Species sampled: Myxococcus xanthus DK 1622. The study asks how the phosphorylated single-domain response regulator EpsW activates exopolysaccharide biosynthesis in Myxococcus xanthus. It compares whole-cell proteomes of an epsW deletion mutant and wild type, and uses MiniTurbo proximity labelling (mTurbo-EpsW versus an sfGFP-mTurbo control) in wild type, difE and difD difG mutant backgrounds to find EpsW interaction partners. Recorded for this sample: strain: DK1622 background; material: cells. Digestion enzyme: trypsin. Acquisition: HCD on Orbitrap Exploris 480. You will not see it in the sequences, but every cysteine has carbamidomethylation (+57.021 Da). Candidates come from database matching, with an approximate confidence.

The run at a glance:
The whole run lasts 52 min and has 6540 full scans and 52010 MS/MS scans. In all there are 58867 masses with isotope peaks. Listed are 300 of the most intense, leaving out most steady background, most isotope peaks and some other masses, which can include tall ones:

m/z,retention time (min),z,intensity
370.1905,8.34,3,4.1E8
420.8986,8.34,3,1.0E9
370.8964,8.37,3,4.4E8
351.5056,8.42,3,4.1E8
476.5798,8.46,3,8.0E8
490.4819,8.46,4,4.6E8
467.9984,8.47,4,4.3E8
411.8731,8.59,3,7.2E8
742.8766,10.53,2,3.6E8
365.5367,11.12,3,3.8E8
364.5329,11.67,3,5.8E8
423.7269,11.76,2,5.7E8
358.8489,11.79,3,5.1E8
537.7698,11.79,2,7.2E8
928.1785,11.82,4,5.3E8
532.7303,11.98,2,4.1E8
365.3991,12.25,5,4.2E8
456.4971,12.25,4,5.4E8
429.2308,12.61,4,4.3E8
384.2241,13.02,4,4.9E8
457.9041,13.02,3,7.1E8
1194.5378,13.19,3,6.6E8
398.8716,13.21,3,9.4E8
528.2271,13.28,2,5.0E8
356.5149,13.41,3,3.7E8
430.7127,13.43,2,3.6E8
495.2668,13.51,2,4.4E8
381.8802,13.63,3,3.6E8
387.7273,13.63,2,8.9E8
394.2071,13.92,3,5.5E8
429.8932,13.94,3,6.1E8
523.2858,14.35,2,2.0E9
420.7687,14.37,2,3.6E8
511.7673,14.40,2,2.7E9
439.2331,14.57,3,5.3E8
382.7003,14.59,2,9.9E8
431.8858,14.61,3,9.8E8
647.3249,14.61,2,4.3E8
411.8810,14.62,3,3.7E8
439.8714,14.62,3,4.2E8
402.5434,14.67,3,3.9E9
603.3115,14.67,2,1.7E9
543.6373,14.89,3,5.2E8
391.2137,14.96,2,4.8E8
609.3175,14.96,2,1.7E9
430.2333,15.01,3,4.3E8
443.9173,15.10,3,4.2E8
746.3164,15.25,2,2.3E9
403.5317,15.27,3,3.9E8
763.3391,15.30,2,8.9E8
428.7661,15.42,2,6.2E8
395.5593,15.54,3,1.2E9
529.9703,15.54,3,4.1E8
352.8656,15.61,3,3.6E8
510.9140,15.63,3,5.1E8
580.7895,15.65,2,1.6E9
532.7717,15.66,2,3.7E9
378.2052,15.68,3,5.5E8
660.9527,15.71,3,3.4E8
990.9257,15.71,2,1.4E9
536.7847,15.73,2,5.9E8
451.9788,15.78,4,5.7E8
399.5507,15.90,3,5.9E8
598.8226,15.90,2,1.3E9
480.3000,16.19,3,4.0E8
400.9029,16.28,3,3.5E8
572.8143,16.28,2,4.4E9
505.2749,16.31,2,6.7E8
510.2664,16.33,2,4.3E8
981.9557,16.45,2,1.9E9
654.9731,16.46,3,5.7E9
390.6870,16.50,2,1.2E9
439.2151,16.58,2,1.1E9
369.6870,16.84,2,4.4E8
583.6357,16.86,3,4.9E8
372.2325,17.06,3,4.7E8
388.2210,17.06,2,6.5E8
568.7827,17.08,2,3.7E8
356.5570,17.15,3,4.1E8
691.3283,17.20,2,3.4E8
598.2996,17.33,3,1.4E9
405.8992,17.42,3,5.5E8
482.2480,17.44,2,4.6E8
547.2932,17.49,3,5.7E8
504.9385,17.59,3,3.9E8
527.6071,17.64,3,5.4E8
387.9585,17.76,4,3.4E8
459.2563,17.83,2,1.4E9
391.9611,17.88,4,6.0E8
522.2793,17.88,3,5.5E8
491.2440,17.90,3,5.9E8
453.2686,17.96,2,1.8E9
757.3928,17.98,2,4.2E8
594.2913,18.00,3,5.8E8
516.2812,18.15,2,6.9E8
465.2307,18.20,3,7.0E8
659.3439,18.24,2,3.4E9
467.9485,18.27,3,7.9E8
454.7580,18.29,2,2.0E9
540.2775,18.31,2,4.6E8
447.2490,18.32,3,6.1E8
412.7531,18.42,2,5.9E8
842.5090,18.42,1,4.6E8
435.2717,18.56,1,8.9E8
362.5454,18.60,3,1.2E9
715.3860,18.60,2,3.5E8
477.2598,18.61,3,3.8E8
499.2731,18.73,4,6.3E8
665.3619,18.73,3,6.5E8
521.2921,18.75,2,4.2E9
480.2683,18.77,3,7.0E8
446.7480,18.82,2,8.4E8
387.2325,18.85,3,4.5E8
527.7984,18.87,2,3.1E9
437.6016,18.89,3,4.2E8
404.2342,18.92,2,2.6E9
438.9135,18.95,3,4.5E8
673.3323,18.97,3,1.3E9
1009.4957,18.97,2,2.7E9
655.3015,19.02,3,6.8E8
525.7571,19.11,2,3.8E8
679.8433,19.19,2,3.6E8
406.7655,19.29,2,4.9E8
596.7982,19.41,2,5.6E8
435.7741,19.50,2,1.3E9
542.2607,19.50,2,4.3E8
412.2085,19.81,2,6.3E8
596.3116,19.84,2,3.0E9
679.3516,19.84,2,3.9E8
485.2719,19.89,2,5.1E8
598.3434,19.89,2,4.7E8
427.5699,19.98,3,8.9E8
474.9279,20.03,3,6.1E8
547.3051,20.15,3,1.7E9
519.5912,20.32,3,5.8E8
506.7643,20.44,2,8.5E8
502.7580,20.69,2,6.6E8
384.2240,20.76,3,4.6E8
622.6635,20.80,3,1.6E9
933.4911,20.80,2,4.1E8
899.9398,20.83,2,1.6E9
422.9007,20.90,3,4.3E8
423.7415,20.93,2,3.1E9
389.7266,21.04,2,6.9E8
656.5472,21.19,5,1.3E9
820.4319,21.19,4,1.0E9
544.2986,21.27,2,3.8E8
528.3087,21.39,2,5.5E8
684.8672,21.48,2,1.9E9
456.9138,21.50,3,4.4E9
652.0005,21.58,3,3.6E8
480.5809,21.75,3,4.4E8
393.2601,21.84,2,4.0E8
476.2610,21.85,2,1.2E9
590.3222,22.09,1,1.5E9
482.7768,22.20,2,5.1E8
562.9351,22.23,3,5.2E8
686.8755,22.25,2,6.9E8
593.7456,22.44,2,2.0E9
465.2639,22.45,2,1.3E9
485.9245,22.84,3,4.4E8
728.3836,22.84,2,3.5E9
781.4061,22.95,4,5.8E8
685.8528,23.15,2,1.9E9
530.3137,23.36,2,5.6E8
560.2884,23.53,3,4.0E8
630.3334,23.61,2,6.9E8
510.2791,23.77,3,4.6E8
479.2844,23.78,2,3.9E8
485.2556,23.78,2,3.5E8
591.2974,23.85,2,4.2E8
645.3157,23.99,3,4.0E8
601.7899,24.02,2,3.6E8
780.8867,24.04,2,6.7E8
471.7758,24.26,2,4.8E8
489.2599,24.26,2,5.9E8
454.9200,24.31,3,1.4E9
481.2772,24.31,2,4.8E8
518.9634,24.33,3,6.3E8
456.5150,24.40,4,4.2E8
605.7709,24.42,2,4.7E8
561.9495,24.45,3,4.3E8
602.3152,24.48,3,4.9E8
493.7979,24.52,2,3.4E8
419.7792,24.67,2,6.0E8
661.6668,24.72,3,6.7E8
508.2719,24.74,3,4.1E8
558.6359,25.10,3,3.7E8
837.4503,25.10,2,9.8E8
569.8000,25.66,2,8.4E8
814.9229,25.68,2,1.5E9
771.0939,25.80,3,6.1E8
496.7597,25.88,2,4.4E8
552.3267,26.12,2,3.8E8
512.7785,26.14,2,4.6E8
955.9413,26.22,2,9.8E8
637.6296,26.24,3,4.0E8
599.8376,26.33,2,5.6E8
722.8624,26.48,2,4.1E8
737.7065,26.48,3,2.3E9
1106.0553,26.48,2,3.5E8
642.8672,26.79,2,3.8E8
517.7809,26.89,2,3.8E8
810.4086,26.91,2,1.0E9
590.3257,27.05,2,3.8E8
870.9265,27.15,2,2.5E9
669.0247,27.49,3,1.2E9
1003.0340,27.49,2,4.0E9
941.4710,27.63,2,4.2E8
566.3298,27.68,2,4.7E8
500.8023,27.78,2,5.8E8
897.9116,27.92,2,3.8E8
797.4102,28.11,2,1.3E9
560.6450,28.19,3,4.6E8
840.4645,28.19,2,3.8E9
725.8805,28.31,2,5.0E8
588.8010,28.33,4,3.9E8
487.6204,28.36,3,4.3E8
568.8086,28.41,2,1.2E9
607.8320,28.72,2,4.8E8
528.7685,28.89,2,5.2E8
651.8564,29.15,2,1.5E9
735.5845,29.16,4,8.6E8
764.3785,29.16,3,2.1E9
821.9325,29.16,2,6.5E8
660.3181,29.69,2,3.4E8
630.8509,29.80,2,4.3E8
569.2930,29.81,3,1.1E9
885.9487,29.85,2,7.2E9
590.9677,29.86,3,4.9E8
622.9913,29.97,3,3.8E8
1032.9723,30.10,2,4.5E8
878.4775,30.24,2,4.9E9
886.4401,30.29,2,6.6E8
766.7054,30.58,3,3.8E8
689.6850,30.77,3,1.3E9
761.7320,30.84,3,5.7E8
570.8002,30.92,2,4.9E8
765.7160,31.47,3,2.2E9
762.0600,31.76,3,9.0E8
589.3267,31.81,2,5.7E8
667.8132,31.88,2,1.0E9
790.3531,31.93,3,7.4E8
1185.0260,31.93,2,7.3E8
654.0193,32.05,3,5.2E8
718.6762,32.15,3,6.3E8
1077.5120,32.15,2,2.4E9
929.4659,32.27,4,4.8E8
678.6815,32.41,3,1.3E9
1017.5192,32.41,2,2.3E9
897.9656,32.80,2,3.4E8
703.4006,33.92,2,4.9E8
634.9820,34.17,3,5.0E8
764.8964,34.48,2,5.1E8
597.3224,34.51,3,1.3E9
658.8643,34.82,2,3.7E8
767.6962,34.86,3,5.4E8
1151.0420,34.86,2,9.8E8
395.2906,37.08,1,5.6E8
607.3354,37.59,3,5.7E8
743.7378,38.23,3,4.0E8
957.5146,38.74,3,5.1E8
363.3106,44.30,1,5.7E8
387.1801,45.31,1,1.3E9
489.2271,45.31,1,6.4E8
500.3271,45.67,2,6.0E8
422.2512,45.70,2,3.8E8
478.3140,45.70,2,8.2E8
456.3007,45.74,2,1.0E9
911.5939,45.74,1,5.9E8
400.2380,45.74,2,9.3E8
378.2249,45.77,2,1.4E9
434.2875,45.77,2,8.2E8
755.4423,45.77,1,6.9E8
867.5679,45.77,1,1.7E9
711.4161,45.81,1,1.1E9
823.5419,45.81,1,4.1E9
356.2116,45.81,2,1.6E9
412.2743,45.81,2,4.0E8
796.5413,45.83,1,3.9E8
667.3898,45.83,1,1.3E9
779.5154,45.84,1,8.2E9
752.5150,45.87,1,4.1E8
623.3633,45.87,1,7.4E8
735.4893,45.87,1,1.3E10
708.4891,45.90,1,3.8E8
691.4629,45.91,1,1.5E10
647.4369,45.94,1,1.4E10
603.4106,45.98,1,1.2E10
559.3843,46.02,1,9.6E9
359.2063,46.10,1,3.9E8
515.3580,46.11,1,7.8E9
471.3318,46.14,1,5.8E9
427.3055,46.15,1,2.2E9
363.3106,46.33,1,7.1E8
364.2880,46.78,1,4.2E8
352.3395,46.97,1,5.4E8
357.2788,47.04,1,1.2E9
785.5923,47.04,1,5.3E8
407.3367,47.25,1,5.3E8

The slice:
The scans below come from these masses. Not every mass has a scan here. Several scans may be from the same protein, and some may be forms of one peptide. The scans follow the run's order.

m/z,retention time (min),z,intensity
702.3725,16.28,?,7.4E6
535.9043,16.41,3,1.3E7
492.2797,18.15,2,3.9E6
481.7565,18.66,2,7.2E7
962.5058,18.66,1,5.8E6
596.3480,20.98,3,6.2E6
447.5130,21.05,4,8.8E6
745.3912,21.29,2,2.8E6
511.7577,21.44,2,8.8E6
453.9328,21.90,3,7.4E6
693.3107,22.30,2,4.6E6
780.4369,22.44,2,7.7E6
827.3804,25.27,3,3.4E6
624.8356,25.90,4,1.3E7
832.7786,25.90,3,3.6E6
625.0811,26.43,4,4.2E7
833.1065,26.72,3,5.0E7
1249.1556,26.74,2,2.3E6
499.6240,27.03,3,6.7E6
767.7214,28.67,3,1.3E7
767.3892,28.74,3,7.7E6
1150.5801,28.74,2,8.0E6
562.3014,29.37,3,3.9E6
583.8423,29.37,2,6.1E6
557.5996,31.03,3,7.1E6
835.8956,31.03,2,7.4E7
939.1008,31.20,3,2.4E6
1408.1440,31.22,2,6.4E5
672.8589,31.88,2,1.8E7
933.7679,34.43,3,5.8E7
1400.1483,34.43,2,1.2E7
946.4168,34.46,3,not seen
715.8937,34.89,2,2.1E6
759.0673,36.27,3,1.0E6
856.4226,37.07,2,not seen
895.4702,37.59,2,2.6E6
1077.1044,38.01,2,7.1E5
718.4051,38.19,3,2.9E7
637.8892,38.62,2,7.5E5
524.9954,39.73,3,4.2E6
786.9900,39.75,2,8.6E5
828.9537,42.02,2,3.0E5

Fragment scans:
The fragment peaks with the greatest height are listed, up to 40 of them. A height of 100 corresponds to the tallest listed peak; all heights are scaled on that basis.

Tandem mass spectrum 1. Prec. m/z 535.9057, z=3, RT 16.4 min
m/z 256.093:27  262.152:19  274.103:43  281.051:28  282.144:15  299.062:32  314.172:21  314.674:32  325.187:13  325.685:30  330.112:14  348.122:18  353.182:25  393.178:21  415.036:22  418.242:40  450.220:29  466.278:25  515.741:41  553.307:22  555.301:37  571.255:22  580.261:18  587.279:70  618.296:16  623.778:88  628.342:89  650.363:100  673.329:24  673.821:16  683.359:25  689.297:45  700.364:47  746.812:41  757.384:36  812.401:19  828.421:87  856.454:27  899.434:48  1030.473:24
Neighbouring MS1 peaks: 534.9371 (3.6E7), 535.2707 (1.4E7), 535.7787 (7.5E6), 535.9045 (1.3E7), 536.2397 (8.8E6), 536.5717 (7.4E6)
Peak assignments:
262.152 → y2
330.112 → int. MSE-H2O
348.122 → int. MSE
418.242 → y4
450.220 → y8²⁺
515.741 → y9²⁺
555.301 → y5
571.255 → y10-H2O²⁺
580.261 → y10²⁺
623.778 → y11²⁺
683.359 → y6
689.297 → y12²⁺
746.812 → y13²⁺
812.401 → y7
899.434 → y8
1030.473 → y9
Matches:
1. LDMSEMSEQHGVSR (99%)
From: ClpA/B family protein (MXAN_4178, Q1D4S0)
Likely also present: ASDFPSPPPR, charge 2, m/z 535.77; its peaks: b3 274.103, y4 466.278, y5 553.307, y6 650.363

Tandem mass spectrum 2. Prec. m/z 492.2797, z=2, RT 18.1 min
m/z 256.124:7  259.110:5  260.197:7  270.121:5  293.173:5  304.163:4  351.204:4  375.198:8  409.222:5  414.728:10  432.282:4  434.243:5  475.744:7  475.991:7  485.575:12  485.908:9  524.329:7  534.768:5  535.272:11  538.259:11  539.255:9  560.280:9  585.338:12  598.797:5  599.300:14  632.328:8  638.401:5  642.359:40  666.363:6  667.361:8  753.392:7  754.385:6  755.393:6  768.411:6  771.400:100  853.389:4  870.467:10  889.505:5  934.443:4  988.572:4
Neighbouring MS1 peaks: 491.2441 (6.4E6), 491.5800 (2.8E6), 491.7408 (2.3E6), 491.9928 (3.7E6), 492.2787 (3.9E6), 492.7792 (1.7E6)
Peak assignments:
293.173 → y5²⁺
304.163 → y2
375.198 → y3
585.338 → y5
642.359 → y6
753.392 → y7-H2O
754.385 → y7-NH3
771.400 → y7
870.467 → y8
Matches:
1. LVEGPLAER (99%)
From: ClpA/B family protein (MXAN_4178, Q1D4S0)

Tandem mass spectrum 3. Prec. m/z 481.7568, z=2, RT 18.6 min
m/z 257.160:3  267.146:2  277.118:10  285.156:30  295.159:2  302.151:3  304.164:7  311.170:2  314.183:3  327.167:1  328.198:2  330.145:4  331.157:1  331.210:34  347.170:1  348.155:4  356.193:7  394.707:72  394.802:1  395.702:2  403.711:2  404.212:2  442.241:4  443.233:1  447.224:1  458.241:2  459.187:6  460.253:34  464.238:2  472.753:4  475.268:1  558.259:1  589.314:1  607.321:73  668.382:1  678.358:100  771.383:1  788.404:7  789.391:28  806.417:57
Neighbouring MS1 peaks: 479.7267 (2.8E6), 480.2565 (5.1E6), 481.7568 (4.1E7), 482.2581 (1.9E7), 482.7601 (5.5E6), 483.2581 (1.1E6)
Peak assignments:
257.160 → a3
267.146 → b3-H2O
277.118 → int. FE
285.156 → b3
295.159 → y5-H2O²⁺
304.164 → y5²⁺
314.183 → y3-NH3
328.198 → a4
330.145 → int. AFE-H2O
331.210 → y3
347.170 → int. QAF
348.155 → int. AFE
356.193 → b4
394.707 → y7-H2O²⁺
403.711 → y7²⁺
404.212 → y7²⁺ 13C
442.241 → y4-H2O
447.224 → int. AFEV
460.253 → y4
472.753 → precursor-H2O²⁺
589.314 → y5-H2O
607.321 → y5
678.358 → y6
789.391 → y7-NH3
806.417 → y7
Matches:
1. GVQAFEVGR (99%)
From: Phosphoribosylformylglycinamidine cyclo-ligase (purM, Q1D8V5)

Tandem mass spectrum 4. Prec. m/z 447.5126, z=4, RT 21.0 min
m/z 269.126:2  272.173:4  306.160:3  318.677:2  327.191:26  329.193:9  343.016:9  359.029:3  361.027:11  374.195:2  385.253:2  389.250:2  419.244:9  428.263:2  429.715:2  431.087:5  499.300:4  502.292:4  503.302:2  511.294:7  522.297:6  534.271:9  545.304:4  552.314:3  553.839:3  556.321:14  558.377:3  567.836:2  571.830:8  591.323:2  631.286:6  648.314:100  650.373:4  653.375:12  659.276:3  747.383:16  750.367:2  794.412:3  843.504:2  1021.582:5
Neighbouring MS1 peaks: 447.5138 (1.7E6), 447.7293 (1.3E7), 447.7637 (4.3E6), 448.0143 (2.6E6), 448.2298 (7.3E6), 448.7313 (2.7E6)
Peak assignments:
269.126 → int. PGN
272.173 → y2
318.677 → y6-NH3²⁺
327.191 → y6²⁺
385.253 → y3
499.300 → y4
502.292 → b11-H2O²⁺
511.294 → b11²⁺
556.321 → y5
567.836 → b12²⁺
653.375 → y6
1021.582 → b11
Matches:
1. VKGLAHITGSGIPGNLPR (90%)
From: Phosphoribosylformylglycinamidine cyclo-ligase (purM, Q1D8V5)
Likely also present: FVNDLMR, charge 2, m/z 447.73; its peaks: y2 306.160, y3 419.244, y4 534.271, y5 648.314, y6 747.383

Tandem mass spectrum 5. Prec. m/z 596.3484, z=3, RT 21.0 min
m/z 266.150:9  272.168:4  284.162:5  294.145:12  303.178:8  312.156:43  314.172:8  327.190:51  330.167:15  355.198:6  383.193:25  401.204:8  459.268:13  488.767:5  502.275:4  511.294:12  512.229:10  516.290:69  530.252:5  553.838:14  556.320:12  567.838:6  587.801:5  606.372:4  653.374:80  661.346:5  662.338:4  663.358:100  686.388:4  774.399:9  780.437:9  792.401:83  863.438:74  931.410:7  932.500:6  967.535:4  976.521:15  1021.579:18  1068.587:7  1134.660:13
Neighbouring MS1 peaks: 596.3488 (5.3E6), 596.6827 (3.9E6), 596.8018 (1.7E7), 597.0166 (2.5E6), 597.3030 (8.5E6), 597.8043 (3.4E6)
Same neutral mass as scan 4, in a different charge state and at about the same time. Shared peaks include scan 4's b11, b11²⁺, b12²⁺, y5, y6 and y6²⁺.
Peak assignments:
327.190 → y6²⁺
355.198 → int. SGIP
511.294 → b11²⁺
556.320 → y5
567.838 → b12²⁺
606.372 → b6
653.374 → y6
780.437 → y16²⁺
967.535 → y10
1021.579 → b11
1068.587 → y11
1134.660 → b12
Matches:
1. VKGLAHITGSGIPGNLPR (90%)
From: Phosphoribosylformylglycinamidine cyclo-ligase (purM, Q1D8V5)
Likely also present: ESLAEFGGVQR, charge 2, m/z 596.80; its peaks: y2 303.178, b3 330.167, b4 401.204, y4 459.268, y5 516.290, y6 663.358, y7 792.401, y8 863.438, y9 976.521

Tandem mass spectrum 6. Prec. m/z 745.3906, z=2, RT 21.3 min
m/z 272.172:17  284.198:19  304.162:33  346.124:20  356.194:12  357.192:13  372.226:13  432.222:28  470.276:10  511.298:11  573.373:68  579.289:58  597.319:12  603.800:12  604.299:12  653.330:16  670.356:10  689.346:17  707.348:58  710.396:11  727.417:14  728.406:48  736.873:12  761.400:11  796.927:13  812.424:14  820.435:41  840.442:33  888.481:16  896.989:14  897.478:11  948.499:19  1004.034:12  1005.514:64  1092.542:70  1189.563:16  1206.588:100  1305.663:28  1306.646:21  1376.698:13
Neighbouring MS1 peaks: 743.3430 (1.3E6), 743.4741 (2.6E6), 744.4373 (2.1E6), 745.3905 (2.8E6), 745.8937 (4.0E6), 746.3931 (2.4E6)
Peak assignments:
284.198 → b3
304.162 → y2
432.222 → y3
579.289 → y4
603.800 → y10²⁺
604.299 → y10²⁺ 13C
653.330 → y11²⁺
670.356 → b7
689.346 → y5-H2O
707.348 → y5
736.873 → precursor-NH3²⁺
820.435 → y6
948.499 → y7
1005.514 → y8
1092.542 → y9
1189.563 → y10-NH3
1206.588 → y10
1305.663 → y11
1376.698 → y12
Matches:
1. IAVNSGQLQFQRE (99%)
From: ClpA/B family protein (MXAN_4178, Q1D4S0)

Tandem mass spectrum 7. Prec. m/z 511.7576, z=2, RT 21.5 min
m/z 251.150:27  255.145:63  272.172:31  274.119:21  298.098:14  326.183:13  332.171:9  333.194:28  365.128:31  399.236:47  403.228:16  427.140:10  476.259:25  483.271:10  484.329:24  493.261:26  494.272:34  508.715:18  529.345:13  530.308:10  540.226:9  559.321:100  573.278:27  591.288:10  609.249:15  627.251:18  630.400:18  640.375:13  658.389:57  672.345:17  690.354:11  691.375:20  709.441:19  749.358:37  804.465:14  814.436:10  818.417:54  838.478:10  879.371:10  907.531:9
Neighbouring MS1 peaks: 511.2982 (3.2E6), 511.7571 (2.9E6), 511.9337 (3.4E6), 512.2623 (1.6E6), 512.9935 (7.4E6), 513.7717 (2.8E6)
Peak assignments:
365.128 → b3
403.228 → y3
559.321 → y5
640.375 → y6-H2O
658.389 → y6
818.417 → y7
Matches:
1. GFCVGVVER (99%)
From: Phosphoribosylformylglycinamidine cyclo-ligase (purM, Q1D8V5)

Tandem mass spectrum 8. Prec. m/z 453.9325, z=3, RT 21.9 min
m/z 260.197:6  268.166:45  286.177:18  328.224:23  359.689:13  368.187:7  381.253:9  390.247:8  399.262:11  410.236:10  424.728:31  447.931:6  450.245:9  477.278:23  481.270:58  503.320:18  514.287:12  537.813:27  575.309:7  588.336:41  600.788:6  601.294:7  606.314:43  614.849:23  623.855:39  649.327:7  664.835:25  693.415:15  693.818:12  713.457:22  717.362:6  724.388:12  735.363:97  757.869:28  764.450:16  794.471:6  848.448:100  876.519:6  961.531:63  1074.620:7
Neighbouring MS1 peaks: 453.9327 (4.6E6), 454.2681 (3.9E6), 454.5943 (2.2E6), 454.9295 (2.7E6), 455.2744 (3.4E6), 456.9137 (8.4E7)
Peak assignments:
268.166 → b3-H2O
286.177 → b3
328.224 → int. TLL
368.187 → y6²⁺
381.253 → b4-H2O
390.247 → y3
399.262 → b4
424.728 → y7²⁺
447.931 → precursor-H2O³⁺
477.278 → y4
481.270 → y8²⁺
537.813 → y9²⁺
588.336 → y10²⁺
614.849 → y11-H2O²⁺
623.855 → y11²⁺
735.363 → y6
848.448 → y7
961.531 → y8
1074.620 → y9
Matches:
1. IATLLLEESSKR (99%)
From: ClpA/B family protein (MXAN_4178, Q1D4S0)

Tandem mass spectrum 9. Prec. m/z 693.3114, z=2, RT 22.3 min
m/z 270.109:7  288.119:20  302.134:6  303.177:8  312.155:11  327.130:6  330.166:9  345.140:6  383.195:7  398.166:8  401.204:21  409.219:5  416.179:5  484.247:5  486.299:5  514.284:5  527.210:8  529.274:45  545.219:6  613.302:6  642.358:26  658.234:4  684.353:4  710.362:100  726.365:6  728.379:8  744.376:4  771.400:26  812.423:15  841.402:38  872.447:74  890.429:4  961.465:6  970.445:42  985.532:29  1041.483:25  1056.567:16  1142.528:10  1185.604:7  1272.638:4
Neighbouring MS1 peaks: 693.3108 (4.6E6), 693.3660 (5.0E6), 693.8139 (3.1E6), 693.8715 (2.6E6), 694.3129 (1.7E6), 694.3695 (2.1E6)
Peak assignments:
270.109 → int. GET-H2O
288.119 → int. GET
302.134 → int. ETA
327.130 → b4-H2O
345.140 → b4
398.166 → b5-H2O
409.219 → y3
416.179 → b5
527.210 → b6-H2O
545.219 → b6
710.362 → y6
841.402 → y7
970.445 → y8
1041.483 → y9
1142.528 → y10
Matches:
1. GGETAEMPGFYAR (99%)
From: Phosphoribosylformylglycinamidine cyclo-ligase (purM, Q1D8V5)

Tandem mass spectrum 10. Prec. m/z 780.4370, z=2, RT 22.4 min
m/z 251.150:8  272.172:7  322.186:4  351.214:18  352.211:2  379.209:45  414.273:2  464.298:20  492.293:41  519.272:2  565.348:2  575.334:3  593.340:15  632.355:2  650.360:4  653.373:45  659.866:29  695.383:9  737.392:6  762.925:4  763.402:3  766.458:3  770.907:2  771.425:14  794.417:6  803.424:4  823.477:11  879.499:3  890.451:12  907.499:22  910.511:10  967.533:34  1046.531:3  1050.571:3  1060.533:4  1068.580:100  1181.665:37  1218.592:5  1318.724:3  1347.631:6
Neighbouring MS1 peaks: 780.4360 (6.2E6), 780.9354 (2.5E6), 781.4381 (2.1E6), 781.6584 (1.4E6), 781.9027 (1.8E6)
Compared with scan 4, the neutral mass is about 227.16 Da lighter. The peaks in common include that scan's y2 and y6. Moved by the same mass: scan 4's b11 to 794.417 (b9 here).
Peak assignments:
251.150 → int. HI
272.172 → y2
322.186 → int. LAH
351.214 → a4
379.209 → b4
464.298 → a5
492.293 → b5
565.348 → a6
575.334 → b6-H2O
593.340 → b6
632.355 → b7-H2O
650.360 → b7
653.373 → y6
659.866 → y13²⁺
695.383 → y14²⁺
737.392 → b8
766.458 → y7
771.425 → precursor-H2O²⁺
794.417 → b9
823.477 → y8
879.499 → a10
907.499 → b10
910.511 → y9
967.533 → y10
1050.571 → y11-H2O
1068.580 → y11
1181.665 → y12
1318.724 → y13
Matches:
1. GLAHITGSGIPGNLPR (99%)
From: Phosphoribosylformylglycinamidine cyclo-ligase (purM, Q1D8V5)

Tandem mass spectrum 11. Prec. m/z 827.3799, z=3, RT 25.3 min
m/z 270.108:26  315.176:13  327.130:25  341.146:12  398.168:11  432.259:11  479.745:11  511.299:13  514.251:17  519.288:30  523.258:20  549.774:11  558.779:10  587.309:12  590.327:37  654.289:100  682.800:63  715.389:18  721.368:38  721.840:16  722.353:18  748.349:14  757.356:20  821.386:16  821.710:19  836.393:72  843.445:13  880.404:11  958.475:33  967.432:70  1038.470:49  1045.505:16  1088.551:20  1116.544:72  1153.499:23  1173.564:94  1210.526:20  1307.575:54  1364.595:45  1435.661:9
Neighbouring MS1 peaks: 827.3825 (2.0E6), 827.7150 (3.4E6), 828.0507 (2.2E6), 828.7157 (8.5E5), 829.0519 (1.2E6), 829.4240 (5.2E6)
Peak assignments:
270.108 → int. PGD
315.176 → b3
327.130 → int. GPGD
341.146 → int. PGDA
432.259 → y4
479.745 → b10²⁺
511.299 → b5
514.251 → b11-H2O²⁺
519.288 → y5
523.258 → b11²⁺
549.774 → b12-H2O²⁺
558.779 → b12²⁺
590.327 → y6
654.289 → y13²⁺
682.800 → y14²⁺
715.389 → b7
721.368 → y7
721.840 → b16²⁺
748.349 → b17-H2O²⁺
757.356 → b17²⁺
821.386 → precursor-H2O³⁺
821.710 → precursor-NH3³⁺
836.393 → y8
843.445 → b9
958.475 → b10
967.432 → y9
1038.470 → y10
1045.505 → b11
1088.551 → a12
1116.544 → b12
1153.499 → y11
1173.564 → b13
1210.526 → y12
1307.575 → y13
1364.595 → y14
Matches:
1. TGRPVGFGADSAGPGDAMDMASSVAR (99%)
From: ClpA/B family protein (MXAN_4178, Q1D4S0)

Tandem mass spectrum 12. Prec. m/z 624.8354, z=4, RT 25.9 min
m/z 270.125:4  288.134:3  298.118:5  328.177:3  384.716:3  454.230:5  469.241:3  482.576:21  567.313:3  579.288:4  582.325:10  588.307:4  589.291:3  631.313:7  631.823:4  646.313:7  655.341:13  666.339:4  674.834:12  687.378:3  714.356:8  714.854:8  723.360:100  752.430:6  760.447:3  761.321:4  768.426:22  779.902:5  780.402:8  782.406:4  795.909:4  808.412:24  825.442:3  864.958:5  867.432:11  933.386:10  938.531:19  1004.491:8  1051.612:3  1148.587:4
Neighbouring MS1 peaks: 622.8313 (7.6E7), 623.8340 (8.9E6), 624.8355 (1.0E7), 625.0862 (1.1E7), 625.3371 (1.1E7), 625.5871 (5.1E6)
Peak assignments:
328.177 → b7²⁺
384.716 → b8²⁺
454.230 → int. PGDAL
482.576 → y14³⁺
567.313 → int. PGDALI
579.288 → y11-NH3²⁺
631.313 → y12²⁺
655.341 → b7
674.834 → y13²⁺
714.356 → y14-H2O²⁺
714.854 → y14-H2O²⁺ 13C
723.360 → y14²⁺
768.426 → b8
779.902 → y15²⁺
780.402 → y7
808.412 → y16²⁺
864.958 → y17²⁺
867.432 → y8
938.531 → b10
1004.491 → y9
1051.612 → b11
Matches:
1. SVKPGDALIGLPSSGLHSNGYSLAR (90%)
From: Phosphoribosylformylglycinamidine cyclo-ligase (purM, Q1D8V5)

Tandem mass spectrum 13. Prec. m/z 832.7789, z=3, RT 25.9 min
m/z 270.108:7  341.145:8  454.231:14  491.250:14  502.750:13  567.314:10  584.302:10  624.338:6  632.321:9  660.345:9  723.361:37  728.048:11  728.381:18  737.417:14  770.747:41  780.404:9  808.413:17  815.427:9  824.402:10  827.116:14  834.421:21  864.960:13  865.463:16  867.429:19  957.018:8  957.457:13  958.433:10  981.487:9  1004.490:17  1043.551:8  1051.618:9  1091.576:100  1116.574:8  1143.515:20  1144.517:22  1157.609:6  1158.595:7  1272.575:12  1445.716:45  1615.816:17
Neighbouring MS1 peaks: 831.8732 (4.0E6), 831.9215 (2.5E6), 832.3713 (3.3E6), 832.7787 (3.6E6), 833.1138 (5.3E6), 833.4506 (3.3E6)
Same neutral mass as scan 12, at another charge and at about the same time. Shared peaks include scan 12's b11, y7, y8, y9, y14²⁺, y16²⁺ and y17²⁺.
Peak assignments:
270.108 → int. PGD
341.145 → int. PGDA
454.231 → int. PGDAL
502.750 → y9²⁺
567.314 → int. PGDALI
584.302 → b6
723.361 → y14²⁺
728.048 → y22³⁺
728.381 → y22³⁺ 13C
770.747 → y23³⁺
780.404 → y7
808.413 → y16²⁺
864.960 → y17²⁺
865.463 → y17²⁺ 13C
867.429 → y8
957.018 → y19²⁺
1004.490 → y9
1051.618 → b11
1091.576 → y22²⁺
1445.716 → y14
1615.816 → y16
Matches:
1. SVKPGDALIGLPSSGLHSNGYSLAR (90%)
From: Phosphoribosylformylglycinamidine cyclo-ligase (purM, Q1D8V5)

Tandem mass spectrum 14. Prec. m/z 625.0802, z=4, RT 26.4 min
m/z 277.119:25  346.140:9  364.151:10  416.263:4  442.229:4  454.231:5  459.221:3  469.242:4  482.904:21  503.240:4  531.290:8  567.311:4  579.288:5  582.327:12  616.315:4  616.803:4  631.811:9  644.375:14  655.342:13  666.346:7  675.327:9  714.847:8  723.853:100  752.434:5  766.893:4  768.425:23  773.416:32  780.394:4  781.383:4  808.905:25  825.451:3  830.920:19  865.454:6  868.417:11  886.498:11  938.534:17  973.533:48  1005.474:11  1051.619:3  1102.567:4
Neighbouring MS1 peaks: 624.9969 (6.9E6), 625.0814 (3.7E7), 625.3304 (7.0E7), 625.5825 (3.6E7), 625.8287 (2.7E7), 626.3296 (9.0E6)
Compared with scan 13, this peptide measures about 0.98 Da heavier. Recurring here: that scan's b11. Shifted by that mass, divided by the ion's charge: that scan's y7 to 781.383, y8 to 868.417, y9 to 1005.474, y9²⁺ to 503.240, y14²⁺ to 723.853.
Peak assignments:
442.229 → int. PSSGL
454.231 → int. PGDAL
482.904 → y14³⁺
503.240 → y9²⁺
567.311 → int. PGDALI
579.288 → y11-H2O²⁺
631.811 → y12²⁺
655.342 → b7
675.327 → y13²⁺
714.847 → y14-H2O²⁺
723.853 → y14²⁺
768.425 → b8
780.394 → y15²⁺
781.383 → y7
808.905 → y16²⁺
865.454 → y17²⁺
868.417 → y8
938.534 → b10
1005.474 → y9
1051.619 → b11
Matches:
1. SVKPGDALIGLPSSGLHSN[Deamidated]GYSLAR (85%)
From: Phosphoribosylformylglycinamidine cyclo-ligase (purM, Q1D8V5)

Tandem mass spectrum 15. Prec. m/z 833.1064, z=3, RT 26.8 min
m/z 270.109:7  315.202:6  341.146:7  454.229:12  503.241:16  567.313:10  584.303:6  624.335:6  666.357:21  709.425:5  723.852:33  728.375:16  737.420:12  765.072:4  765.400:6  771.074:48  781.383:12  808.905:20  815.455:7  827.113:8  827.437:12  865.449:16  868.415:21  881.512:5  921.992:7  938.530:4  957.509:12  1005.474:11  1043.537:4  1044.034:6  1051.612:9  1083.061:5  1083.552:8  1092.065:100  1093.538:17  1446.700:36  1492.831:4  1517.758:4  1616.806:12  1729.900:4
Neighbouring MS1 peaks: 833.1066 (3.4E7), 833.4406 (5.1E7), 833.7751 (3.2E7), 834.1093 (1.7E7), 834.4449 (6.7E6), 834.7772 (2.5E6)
The same neutral mass as scan 14, at another charge and at about the same time. Recurring here: scan 14's b11, y7, y8, y9, y9²⁺, y14²⁺, y16²⁺ and y17²⁺.
Peak assignments:
270.109 → int. PGD
315.202 → b3
341.146 → int. PGDA
454.229 → int. PGDAL
503.241 → y9²⁺
567.313 → int. PGDALI
584.303 → b6
666.357 → y6
723.852 → y14²⁺
728.375 → y22³⁺
771.074 → y23³⁺
781.383 → y7
808.905 → y16²⁺
815.455 → b17²⁺
827.113 → precursor-H2O³⁺
827.437 → precursor-NH3³⁺
865.449 → y17²⁺
868.415 → y8
881.512 → b9
921.992 → y18²⁺
938.530 → b10
957.509 → y19²⁺
1005.474 → y9
1043.537 → y21²⁺
1044.034 → y21²⁺ 13C
1051.612 → b11
1083.061 → y22-H2O²⁺
1083.552 → y22-NH3²⁺
1092.065 → y22²⁺
1446.700 → y14
1492.831 → b16
1616.806 → y16
1729.900 → y17
Matches:
1. SVKPGDALIGLPSSGLHSN[Deamidated]GYSLAR (99%)
From: Phosphoribosylformylglycinamidine cyclo-ligase (purM, Q1D8V5)

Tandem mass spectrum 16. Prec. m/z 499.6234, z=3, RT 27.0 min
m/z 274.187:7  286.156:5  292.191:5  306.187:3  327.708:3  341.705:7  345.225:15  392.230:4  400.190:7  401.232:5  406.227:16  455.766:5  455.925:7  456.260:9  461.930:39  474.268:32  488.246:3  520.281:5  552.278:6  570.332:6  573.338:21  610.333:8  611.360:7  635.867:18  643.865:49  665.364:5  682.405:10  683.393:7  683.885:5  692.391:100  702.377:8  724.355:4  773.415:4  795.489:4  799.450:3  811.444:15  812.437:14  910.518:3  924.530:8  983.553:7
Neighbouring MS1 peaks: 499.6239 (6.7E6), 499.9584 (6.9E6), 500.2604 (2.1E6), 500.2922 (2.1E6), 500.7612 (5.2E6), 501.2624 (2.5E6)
Peak assignments:
306.187 → b5²⁺
345.225 → y3
401.232 → int. PFR
456.260 → y4-H2O
461.930 → y12³⁺
474.268 → y4
570.332 → y10²⁺
573.338 → y5
643.865 → y11²⁺
682.405 → int. PFRPLA
692.391 → y12²⁺
702.377 → y6
773.415 → y7
795.489 → b7
924.530 → b8
983.553 → y9
Matches:
1. LPFRPLAEVEVAR (99%)
From: ClpA/B family protein (MXAN_4178, Q1D4S0)

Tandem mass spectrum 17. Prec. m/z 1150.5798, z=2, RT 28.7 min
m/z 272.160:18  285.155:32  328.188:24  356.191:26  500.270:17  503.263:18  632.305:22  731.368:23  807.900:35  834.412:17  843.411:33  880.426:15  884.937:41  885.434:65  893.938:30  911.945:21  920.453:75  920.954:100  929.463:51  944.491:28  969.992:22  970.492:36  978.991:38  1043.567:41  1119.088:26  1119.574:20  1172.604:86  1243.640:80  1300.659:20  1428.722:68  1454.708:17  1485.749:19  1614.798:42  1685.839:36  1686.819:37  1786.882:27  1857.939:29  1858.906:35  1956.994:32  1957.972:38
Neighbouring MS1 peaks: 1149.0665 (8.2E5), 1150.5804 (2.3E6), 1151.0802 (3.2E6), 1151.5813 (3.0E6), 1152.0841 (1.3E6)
Peak assignments:
272.160 → int. TAV
285.155 → b3
328.188 → int. VID
356.191 → b4
503.263 → b5
632.305 → b6
731.368 → b7
807.900 → b16²⁺
834.412 → b17-H2O²⁺
843.411 → b17²⁺
884.937 → b18-H2O²⁺
885.434 → b18-NH3²⁺
893.938 → b18²⁺
920.453 → b19-H2O²⁺
920.954 → b19-NH3²⁺
929.463 → b19²⁺
944.491 → b9
969.992 → b20-H2O²⁺
970.492 → b20-NH3²⁺
978.991 → b20²⁺
1043.567 → b10
1172.604 → b11
1243.640 → b12
1300.659 → b13
1428.722 → b14
1485.749 → b15
1614.798 → b16
1685.839 → b17
1786.882 → b18
1857.939 → b19
1956.994 → b20
Matches:
1. GVQAFEVGRVEAGQGEATAVIDP (99%)
From: Phosphoribosylformylglycinamidine cyclo-ligase (purM, Q1D8V5)

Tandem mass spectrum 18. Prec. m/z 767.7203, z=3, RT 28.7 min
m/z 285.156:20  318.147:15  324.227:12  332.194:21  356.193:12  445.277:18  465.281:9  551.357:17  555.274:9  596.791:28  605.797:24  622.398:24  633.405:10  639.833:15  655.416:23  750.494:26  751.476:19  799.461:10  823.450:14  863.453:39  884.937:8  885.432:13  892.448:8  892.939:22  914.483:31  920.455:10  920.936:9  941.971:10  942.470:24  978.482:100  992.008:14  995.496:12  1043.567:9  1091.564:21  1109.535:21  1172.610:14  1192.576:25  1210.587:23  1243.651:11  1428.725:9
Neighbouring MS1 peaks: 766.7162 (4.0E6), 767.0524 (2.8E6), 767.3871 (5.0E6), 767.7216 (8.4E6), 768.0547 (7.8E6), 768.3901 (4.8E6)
Peak assignments:
285.156 → b3
356.193 → b4
884.937 → b18-H2O²⁺
885.432 → b18-NH3²⁺
920.455 → b19-H2O²⁺
1043.567 → b10
1172.610 → b11
1243.651 → b12
1428.725 → b14
Matches:
1. GVQAFEVGRVEAGQGEATAVIDP with an M+1 precursor (90%)
From: Phosphoribosylformylglycinamidine cyclo-ligase (purM, Q1D8V5)

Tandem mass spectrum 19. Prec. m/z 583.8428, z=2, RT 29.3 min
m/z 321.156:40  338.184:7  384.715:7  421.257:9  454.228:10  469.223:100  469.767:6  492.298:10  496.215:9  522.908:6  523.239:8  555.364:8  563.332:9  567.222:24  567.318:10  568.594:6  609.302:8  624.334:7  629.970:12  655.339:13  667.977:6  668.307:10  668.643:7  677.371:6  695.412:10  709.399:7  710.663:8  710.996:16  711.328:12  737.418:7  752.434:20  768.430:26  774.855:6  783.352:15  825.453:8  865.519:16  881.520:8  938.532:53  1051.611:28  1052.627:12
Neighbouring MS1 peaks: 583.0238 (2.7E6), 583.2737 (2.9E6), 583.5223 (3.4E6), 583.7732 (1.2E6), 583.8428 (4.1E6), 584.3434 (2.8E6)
Relative to scan 12, this peptide measures about 1329.64 Da lighter. Shared peaks include scan 12's b7, b8, b8²⁺, b10 and b11.
Peak assignments:
384.715 → b8²⁺
454.228 → int. PGDAL
469.767 → b10²⁺
655.339 → b7
737.418 → y8-H2O
768.430 → b8
881.520 → b9
938.532 → b10
1051.611 → b11
Matches:
1. SVKPGDALIGLP (70%)
From: Phosphoribosylformylglycinamidine cyclo-ligase (purM, Q1D8V5), if the peptide is right

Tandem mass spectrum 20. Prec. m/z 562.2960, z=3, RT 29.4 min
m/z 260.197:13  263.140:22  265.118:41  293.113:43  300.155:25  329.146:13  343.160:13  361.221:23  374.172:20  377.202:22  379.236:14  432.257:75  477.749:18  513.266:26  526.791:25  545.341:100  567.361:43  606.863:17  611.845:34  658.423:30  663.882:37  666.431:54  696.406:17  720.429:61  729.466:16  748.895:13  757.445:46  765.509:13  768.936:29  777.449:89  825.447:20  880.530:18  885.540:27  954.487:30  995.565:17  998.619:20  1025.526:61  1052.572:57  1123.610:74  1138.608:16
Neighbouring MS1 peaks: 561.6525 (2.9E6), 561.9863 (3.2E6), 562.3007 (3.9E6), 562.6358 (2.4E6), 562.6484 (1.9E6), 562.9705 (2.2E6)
Peak assignments:
260.197 → y2
300.155 → b3
343.160 → int. VAGD
432.257 → y8-NH3²⁺
526.791 → y10²⁺
567.361 → y5
611.845 → y12²⁺
666.431 → y6
748.895 → y14-H2O²⁺
765.509 → y7
880.530 → y8
995.565 → y9
1052.572 → y10
1123.610 → y11
Matches:
1. GIEYVAGDDVVGHLLK (90%)
From: ClpA/B family protein (MXAN_4178, Q1D4S0)

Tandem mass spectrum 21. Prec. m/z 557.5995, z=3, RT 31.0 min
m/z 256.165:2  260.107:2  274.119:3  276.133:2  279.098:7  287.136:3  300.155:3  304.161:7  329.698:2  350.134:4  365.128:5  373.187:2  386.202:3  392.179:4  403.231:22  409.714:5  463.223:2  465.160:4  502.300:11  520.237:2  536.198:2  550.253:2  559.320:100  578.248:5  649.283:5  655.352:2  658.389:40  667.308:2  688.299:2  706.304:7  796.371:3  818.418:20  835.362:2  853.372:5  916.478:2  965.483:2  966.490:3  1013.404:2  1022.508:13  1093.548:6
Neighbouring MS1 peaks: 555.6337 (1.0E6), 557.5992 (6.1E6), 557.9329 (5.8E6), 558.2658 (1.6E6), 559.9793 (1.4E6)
Against scan 7, this peptide measures about 648.28 Da heavier. The peaks in common include that scan's y3, y5, y6 and y7. Shifted by that mass: scan 7's b3 to 1013.404 (b9 here).
Peak assignments:
256.165 → int. VGV
260.107 → int. CV
276.133 → int. AGF
279.098 → int. YD
287.136 → y2-NH3
300.155 → int. DLA
304.161 → y2
329.698 → y6²⁺
350.134 → b3
365.128 → int. GFC
386.202 → y3-NH3
392.179 → int. YDL
403.231 → y3
409.714 → y7²⁺
463.223 → int. YDLA
465.160 → b4
502.300 → y4
550.253 → a5
559.320 → y5
578.248 → b5
649.283 → b6
658.389 → y6
688.299 → b7-H2O
706.304 → b7
818.418 → y7
835.362 → b8-H2O
853.372 → b8
965.483 → y8
1013.404 → b9
1022.508 → y9
1093.548 → y10
Matches:
1. GEYDLAGFCVGVVER (99%)
From: Phosphoribosylformylglycinamidine cyclo-ligase (purM, Q1D8V5)

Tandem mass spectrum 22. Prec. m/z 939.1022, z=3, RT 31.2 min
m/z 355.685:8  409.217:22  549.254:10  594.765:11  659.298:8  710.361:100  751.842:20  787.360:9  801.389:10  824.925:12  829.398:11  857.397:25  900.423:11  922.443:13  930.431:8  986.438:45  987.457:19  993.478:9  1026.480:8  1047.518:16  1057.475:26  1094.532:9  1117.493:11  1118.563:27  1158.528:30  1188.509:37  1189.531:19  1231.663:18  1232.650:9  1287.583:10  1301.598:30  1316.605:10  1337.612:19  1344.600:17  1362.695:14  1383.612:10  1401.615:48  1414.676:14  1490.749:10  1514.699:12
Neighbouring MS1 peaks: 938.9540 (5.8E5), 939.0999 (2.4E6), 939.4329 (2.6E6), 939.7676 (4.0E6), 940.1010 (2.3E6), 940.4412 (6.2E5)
Peak assignments:
355.685 → y6²⁺
409.217 → y3
710.361 → y6
801.389 → a8
829.398 → b8
857.397 → y7
900.423 → b9
922.443 → y8-CH4SO
986.438 → y8
993.478 → y9-CH4SO
1057.475 → y9
1094.532 → y10-CH4SO
1117.493 → b11
1158.528 → y10
1188.509 → b12
1287.583 → y11
1301.598 → b13
1337.612 → y13-CH4SO
1344.600 → y12
1383.612 → y13-H2O
1401.615 → y13
1414.676 → b14
1514.699 → y14
Matches:
1. GIALGCEQAGCALLGGETAEM[Oxidation]PGFYAR (99%)
From: Phosphoribosylformylglycinamidine cyclo-ligase (purM, Q1D8V5)

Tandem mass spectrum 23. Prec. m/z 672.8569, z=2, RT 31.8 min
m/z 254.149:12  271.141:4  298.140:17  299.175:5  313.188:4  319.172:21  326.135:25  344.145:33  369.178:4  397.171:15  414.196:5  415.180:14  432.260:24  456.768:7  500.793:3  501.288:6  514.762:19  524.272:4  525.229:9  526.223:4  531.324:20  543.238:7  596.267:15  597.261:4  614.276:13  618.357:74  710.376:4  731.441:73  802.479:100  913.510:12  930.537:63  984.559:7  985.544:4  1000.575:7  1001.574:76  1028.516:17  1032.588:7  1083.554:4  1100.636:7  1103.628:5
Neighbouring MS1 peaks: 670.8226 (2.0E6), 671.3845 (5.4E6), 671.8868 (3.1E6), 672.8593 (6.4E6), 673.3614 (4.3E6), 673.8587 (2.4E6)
Peak assignments:
271.141 → int. AQA
313.188 → int. QAL
319.172 → y3
326.135 → b3-H2O
344.145 → b3
397.171 → b4-H2O
414.196 → int. DVAQ
415.180 → b4
432.260 → y4
456.768 → y9-H2O²⁺
501.288 → y10²⁺
525.229 → b5-H2O
531.324 → y5
543.238 → b5
596.267 → b6-H2O
614.276 → b6
618.357 → y6
731.441 → y7
802.479 → y8
913.510 → y9-NH3
930.537 → y9
1001.574 → y10
1100.636 → y11
Matches:
1. EDVAQALSVLSGR (99%)
From: Phosphoribosylformylglycinamidine cyclo-ligase (purM, Q1D8V5)

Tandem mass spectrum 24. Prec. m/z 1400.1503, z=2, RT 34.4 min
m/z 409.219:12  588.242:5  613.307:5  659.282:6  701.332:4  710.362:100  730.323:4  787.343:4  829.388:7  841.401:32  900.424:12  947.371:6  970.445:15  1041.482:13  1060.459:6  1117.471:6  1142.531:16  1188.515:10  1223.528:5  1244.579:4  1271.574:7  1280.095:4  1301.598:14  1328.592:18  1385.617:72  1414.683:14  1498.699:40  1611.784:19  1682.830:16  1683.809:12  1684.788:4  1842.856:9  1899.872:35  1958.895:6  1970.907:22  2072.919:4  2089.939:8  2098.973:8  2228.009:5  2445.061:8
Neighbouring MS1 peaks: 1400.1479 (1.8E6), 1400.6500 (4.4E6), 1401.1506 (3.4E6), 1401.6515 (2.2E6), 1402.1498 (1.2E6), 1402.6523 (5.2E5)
Against scan 22, the neutral mass is about 16.00 Da lighter. Shared peaks include scan 22's b8, b9, b11, b12, b13, b14, y3 and y6. Moved by the same mass: that scan's y7 to 841.401, y8 to 970.445, y9 to 1041.482, y10 to 1142.531, y11 to 1271.574.
Peak assignments:
409.219 → y3
613.307 → y5
701.332 → b7
710.362 → y6
829.388 → b8
841.401 → y7
900.424 → b9
970.445 → y8
1041.482 → y9
1117.471 → b11
1142.531 → y10
1188.515 → b12
1271.574 → y11
1301.598 → b13
1328.592 → y12
1385.617 → y13
1414.683 → b14
1498.699 → y14
1611.784 → y15
1682.830 → y16
1842.856 → y17
1899.872 → y18
1958.895 → b20
1970.907 → y19
2072.919 → b21-NH3
2089.939 → b21
2098.973 → y20
2228.009 → y21
2445.061 → y23
Matches:
1. GIALGCEQAGCALLGGETAEMPGFYAR (99%)
From: Phosphoribosylformylglycinamidine cyclo-ligase (purM, Q1D8V5)

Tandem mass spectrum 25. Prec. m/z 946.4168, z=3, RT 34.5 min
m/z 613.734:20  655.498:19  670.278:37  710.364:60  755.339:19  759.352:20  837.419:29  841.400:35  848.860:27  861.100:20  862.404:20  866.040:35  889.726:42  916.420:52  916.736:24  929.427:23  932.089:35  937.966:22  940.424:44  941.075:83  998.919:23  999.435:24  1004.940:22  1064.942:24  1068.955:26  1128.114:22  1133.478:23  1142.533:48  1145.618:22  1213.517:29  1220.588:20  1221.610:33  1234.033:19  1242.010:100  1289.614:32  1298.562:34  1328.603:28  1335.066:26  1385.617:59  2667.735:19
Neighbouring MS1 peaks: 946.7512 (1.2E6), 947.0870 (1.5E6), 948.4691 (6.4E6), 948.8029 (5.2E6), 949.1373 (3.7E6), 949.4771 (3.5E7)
Peak assignments: no ion series assigned
Matches: unidentified

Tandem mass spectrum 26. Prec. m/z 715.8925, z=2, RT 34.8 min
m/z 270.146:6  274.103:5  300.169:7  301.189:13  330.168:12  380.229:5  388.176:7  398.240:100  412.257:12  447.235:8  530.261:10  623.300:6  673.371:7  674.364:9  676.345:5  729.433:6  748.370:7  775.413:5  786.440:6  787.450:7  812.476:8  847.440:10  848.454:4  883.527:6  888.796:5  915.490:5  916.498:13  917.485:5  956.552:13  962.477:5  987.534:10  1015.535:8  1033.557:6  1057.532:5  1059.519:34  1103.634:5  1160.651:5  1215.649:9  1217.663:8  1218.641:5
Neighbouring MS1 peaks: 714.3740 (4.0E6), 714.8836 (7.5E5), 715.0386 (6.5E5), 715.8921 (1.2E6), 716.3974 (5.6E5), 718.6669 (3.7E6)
Peak assignments:
301.189 → y3
380.229 → y4-H2O
398.240 → y4
729.433 → y7
956.552 → y10
1015.535 → b12-H2O
1033.557 → b12
1103.634 → y11
1160.651 → y12
1217.663 → y13
Matches:
1. GGVGGFGGLFALPPGK (90%)
From: Phosphoribosylformylglycinamidine cyclo-ligase (purM, Q1D8V5)

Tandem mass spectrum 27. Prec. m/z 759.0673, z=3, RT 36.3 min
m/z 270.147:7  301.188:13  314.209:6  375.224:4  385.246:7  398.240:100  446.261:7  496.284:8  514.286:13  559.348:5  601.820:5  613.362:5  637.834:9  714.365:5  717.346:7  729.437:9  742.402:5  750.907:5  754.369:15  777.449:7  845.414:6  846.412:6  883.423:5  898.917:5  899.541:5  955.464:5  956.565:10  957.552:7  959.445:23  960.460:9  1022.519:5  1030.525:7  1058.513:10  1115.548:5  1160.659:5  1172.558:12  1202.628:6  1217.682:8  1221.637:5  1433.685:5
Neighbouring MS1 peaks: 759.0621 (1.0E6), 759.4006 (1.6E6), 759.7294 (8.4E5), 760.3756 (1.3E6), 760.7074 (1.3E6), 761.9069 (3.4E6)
Compared with scan 26, this peptide measures about 844.41 Da heavier. The peaks in common include that scan's y3, y4, y7, y10, y12 and y13.
Peak assignments:
301.188 → y3
398.240 → y4
714.365 → b6
717.346 → b15²⁺
729.437 → y7
845.414 → b7
899.541 → y9
956.565 → y10
959.445 → b9
1030.525 → a10
1058.513 → b10
1115.548 → b11
1160.659 → y12
1172.558 → b12
1217.682 → y13
1433.685 → b15
Matches:
1. TMRPEVMGGVGGFGGLFALPPGK (90%)
From: Phosphoribosylformylglycinamidine cyclo-ligase (purM, Q1D8V5)

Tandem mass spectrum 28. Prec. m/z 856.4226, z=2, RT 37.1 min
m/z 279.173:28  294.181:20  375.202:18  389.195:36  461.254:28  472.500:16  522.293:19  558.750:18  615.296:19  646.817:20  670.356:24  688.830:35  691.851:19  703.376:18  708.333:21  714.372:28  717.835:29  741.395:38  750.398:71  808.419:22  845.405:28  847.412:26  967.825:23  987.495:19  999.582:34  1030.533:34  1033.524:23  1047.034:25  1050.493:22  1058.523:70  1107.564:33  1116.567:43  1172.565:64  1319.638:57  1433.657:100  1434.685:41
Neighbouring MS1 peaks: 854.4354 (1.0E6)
Against scan 27, the neutral mass is about 563.35 Da lighter. The peaks in common include scan 27's b6, b7, b10, b12 and b15.
Peak assignments:
279.173 → y2
389.195 → b3
615.296 → b5
688.830 → b14²⁺
708.333 → b15-H2O²⁺
714.372 → b6
845.405 → b7
847.412 → precursor-H2O²⁺
1058.523 → b10
1172.565 → b12
1319.638 → b13
1433.657 → b15
Matches:
1. TMRPEVMGGVGGFGGLF (99%)
From: Phosphoribosylformylglycinamidine cyclo-ligase (purM, Q1D8V5)

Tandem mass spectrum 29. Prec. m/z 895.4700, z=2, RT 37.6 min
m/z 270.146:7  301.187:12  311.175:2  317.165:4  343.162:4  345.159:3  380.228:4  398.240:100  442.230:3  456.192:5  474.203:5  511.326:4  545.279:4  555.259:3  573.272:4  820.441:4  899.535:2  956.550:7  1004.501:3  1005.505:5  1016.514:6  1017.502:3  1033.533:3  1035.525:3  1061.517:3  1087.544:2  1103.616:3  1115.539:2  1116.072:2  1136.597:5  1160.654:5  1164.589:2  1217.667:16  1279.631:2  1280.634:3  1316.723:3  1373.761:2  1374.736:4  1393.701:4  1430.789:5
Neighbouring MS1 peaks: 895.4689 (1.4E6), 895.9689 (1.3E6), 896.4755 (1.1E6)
Against scan 26, this peptide measures about 359.15 Da heavier. The peaks in common include scan 26's y3, y4, y10, y11, y12 and y13.
Peak assignments:
301.187 → y3
345.159 → int. VMGG
380.228 → y4-H2O
398.240 → y4
456.192 → b5-H2O
474.203 → b5
511.326 → y5
545.279 → a6
555.259 → b6-H2O
573.272 → b6
899.535 → y9
956.550 → y10
1061.517 → b12
1103.616 → y11
1160.654 → y12
1217.667 → y13
1279.631 → b14
1280.634 → b14 13C
1316.723 → y14
1373.761 → y15
1430.789 → y16
Matches:
1. EVMGGVGGFGGLFALPPGK (99%)
From: Phosphoribosylformylglycinamidine cyclo-ligase (purM, Q1D8V5)

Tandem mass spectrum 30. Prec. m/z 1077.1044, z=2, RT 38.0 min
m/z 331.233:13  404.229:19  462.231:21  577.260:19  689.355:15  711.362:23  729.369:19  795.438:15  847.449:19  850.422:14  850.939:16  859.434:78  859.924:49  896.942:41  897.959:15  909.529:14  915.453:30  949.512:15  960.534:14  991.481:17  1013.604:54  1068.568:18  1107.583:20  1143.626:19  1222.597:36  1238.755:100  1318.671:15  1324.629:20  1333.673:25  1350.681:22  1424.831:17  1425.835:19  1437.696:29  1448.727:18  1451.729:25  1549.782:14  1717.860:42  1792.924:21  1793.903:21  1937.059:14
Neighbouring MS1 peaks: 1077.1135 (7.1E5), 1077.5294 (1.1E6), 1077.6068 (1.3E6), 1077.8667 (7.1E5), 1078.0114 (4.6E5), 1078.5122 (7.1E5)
Peak assignments:
331.233 → y3
711.362 → b7-H2O
729.369 → b7
915.453 → b8
1013.604 → y9
1238.755 → y11
1424.831 → y12
1425.835 → y12 13C
Matches:
1. AVLSEQTWPKPPIFDLIAK (60%)
From: Phosphoribosylformylglycinamidine cyclo-ligase (purM, Q1D8V5), if the peptide is right
Likely also present: YDSAPATDGSGTALGWTVAWK, charge 2, m/z 1077.52; its peaks: y3 404.229, y7 847.449, y8 960.534, y17 1717.860

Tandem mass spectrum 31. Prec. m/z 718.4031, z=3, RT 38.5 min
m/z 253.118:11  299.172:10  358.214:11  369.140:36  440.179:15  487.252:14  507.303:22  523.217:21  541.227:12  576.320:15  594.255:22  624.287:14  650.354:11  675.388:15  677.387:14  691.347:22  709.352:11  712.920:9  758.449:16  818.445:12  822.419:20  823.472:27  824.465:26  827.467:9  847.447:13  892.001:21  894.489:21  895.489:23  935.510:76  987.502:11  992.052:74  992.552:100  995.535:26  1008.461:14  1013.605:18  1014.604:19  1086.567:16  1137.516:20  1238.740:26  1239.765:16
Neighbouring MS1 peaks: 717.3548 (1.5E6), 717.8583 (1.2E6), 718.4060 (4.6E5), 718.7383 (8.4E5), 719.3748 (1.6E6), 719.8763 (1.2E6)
Peak assignments:
358.214 → int. PIF
507.303 → y9²⁺
712.920 → y12²⁺
827.467 → y14²⁺
892.001 → y15²⁺
935.510 → y16²⁺
992.052 → y17²⁺
992.552 → y17²⁺ 13C
995.535 → b18-NH3²⁺
1013.605 → y9
1014.604 → y9 13C
1238.740 → y11
Matches:
1. AVLSEQTWPKPPIFDLIAK (90%)
From: Phosphoribosylformylglycinamidine cyclo-ligase (purM, Q1D8V5)

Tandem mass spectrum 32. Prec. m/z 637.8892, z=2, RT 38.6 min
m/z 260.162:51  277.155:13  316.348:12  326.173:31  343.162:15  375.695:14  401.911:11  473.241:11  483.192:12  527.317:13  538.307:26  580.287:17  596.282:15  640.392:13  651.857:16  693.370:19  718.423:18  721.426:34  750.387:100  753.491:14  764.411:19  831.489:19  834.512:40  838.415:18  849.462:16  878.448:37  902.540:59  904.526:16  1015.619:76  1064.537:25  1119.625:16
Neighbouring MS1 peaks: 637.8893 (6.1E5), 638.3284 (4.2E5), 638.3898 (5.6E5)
Peak assignments:
260.162 → y2
277.155 → b2
718.423 → b6
831.489 → b7
902.540 → b8
1015.619 → b9
Matches:
1. IYVKDVLALLQ (99%)
From: Phosphoribosylformylglycinamidine cyclo-ligase (purM, Q1D8V5)

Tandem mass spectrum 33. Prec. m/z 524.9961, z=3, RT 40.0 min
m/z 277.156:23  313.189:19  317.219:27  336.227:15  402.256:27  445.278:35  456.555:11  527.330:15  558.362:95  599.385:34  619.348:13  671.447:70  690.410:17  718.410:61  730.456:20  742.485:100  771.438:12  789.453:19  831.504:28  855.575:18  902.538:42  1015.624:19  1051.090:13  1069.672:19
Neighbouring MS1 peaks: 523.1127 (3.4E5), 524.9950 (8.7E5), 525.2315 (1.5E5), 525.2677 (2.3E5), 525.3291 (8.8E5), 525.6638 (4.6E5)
Relative to scan 32, this peptide measures about 298.20 Da heavier. Shared peaks include scan 32's b2, b6, b7, b8 and b9. Moved by the same mass: scan 32's y2 to 558.362 (y5 here).
Peak assignments:
277.156 → b2
313.189 → int. LQA
317.219 → y3
336.227 → y6²⁺
445.278 → y4
558.362 → y5
599.385 → y11²⁺
619.348 → b5
671.447 → y6
718.410 → b6
730.456 → y13²⁺
742.485 → y7
831.504 → b7
855.575 → y8
902.538 → b8
1015.624 → b9
1069.672 → y10
Matches:
1. IYVKDVLALLQAVK (99%)
From: Phosphoribosylformylglycinamidine cyclo-ligase (purM, Q1D8V5)

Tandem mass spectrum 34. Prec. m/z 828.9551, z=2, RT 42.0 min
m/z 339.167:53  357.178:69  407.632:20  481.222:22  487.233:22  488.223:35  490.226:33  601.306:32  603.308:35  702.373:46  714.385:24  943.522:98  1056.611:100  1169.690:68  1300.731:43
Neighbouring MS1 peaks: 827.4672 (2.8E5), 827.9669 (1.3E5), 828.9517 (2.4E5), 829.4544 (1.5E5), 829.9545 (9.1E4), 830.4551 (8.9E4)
Peak assignments:
339.167 → b3-H2O
357.178 → b3
488.223 → b4
490.226 → y4
601.306 → b5
603.308 → y5
702.373 → y6
714.385 → b6
943.522 → y8
1056.611 → y9
1169.690 → y10
1300.731 → y11
Matches:
1. EVQMLLLQVLEEGR (99%)
From: ClpA/B family protein (MXAN_4178, Q1D4S0)

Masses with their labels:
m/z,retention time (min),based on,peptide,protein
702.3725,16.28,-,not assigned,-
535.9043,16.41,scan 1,LDMSEMSEQHGVSR,ClpA/B family protein (Q1D4S0)
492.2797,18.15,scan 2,LVEGPLAER,ClpA/B family protein (Q1D4S0)
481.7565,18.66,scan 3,GVQAFEVGR,purM
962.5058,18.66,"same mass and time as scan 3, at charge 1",GVQAFEVGR,purM
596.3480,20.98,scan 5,VKGLAHITGSGIPGNLPR,purM
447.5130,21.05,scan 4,VKGLAHITGSGIPGNLPR,purM
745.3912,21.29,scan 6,IAVNSGQLQFQRE,ClpA/B family protein (Q1D4S0)
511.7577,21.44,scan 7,GFCVGVVER,purM
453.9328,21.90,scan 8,IATLLLEESSKR,ClpA/B family protein (Q1D4S0)
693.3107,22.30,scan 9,GGETAEMPGFYAR,purM
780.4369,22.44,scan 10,GLAHITGSGIPGNLPR,purM
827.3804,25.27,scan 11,TGRPVGFGADSAGPGDAMDMASSVAR,ClpA/B family protein (Q1D4S0)
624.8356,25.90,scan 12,SVKPGDALIGLPSSGLHSNGYSLAR,purM
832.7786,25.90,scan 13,SVKPGDALIGLPSSGLHSNGYSLAR,purM
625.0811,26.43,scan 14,SVKPGDALIGLPSSGLHSN[Deamidated]GYSLAR,purM
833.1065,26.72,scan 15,SVKPGDALIGLPSSGLHSN[Deamidated]GYSLAR,purM
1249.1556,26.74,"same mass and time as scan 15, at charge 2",SVKPGDALIGLPSSGLHSN[Deamidated]GYSLAR,purM
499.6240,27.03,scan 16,LPFRPLAEVEVAR,ClpA/B family protein (Q1D4S0)
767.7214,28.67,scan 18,GVQAFEVGRVEAGQGEATAVIDP with an M+1 precursor,purM
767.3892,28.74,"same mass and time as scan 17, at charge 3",GVQAFEVGRVEAGQGEATAVIDP,purM
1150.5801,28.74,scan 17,GVQAFEVGRVEAGQGEATAVIDP,purM
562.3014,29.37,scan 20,GIEYVAGDDVVGHLLK,ClpA/B family protein (Q1D4S0)
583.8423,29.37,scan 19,SVKPGDALIGLP (uncertain),"purM, if the peptide is right"
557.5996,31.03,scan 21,GEYDLAGFCVGVVER,purM
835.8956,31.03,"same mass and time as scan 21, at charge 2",GEYDLAGFCVGVVER,purM
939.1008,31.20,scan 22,GIALGCEQAGCALLGGETAEM[Oxidation]PGFYAR,purM
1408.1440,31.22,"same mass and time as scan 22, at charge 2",GIALGCEQAGCALLGGETAEM[Oxidation]PGFYAR,purM
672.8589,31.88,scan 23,EDVAQALSVLSGR,purM
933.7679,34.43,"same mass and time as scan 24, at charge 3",GIALGCEQAGCALLGGETAEMPGFYAR,purM
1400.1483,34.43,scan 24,GIALGCEQAGCALLGGETAEMPGFYAR,purM
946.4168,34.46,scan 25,not assigned,-
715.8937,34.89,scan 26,GGVGGFGGLFALPPGK,purM
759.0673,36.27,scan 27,TMRPEVMGGVGGFGGLFALPPGK,purM
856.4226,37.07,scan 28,TMRPEVMGGVGGFGGLF,purM
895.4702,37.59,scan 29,EVMGGVGGFGGLFALPPGK,purM
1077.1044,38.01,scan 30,AVLSEQTWPKPPIFDLIAK (uncertain),"purM, if the peptide is right"
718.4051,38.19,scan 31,AVLSEQTWPKPPIFDLIAK,purM
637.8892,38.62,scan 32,IYVKDVLALLQ,purM
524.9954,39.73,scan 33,IYVKDVLALLQAVK,purM
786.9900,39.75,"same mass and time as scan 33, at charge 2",IYVKDVLALLQAVK,purM
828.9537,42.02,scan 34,EVQMLLLQVLEEGR,ClpA/B family protein (Q1D4S0)

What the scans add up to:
- Scans 1, 2, 6, 8, 11, 16, 20 and 34: 8 peptides of ClpA/B family protein (MXAN_4178, Q1D4S0). These scans cover residues 604-617, 657-670, 700-725, 740-764, 770-785, 805-813 and 827-839 of its 839 residues.
- Scans 3, 4, 5, 7, 9, 10, 12, 13, 14, 15, 17, 18, 21, 22, 23, 24, 26, 27, 28, 29, 31, 32 and 33: 17 peptides of Phosphoribosylformylglycinamidine cyclo-ligase (purM, Q1D8V5). These scans cover residues 29-51, 122-163, 171-195, 227-258, 266-284 and 310-345 of its 345 residues. Scans 19 and 30 may belong here too.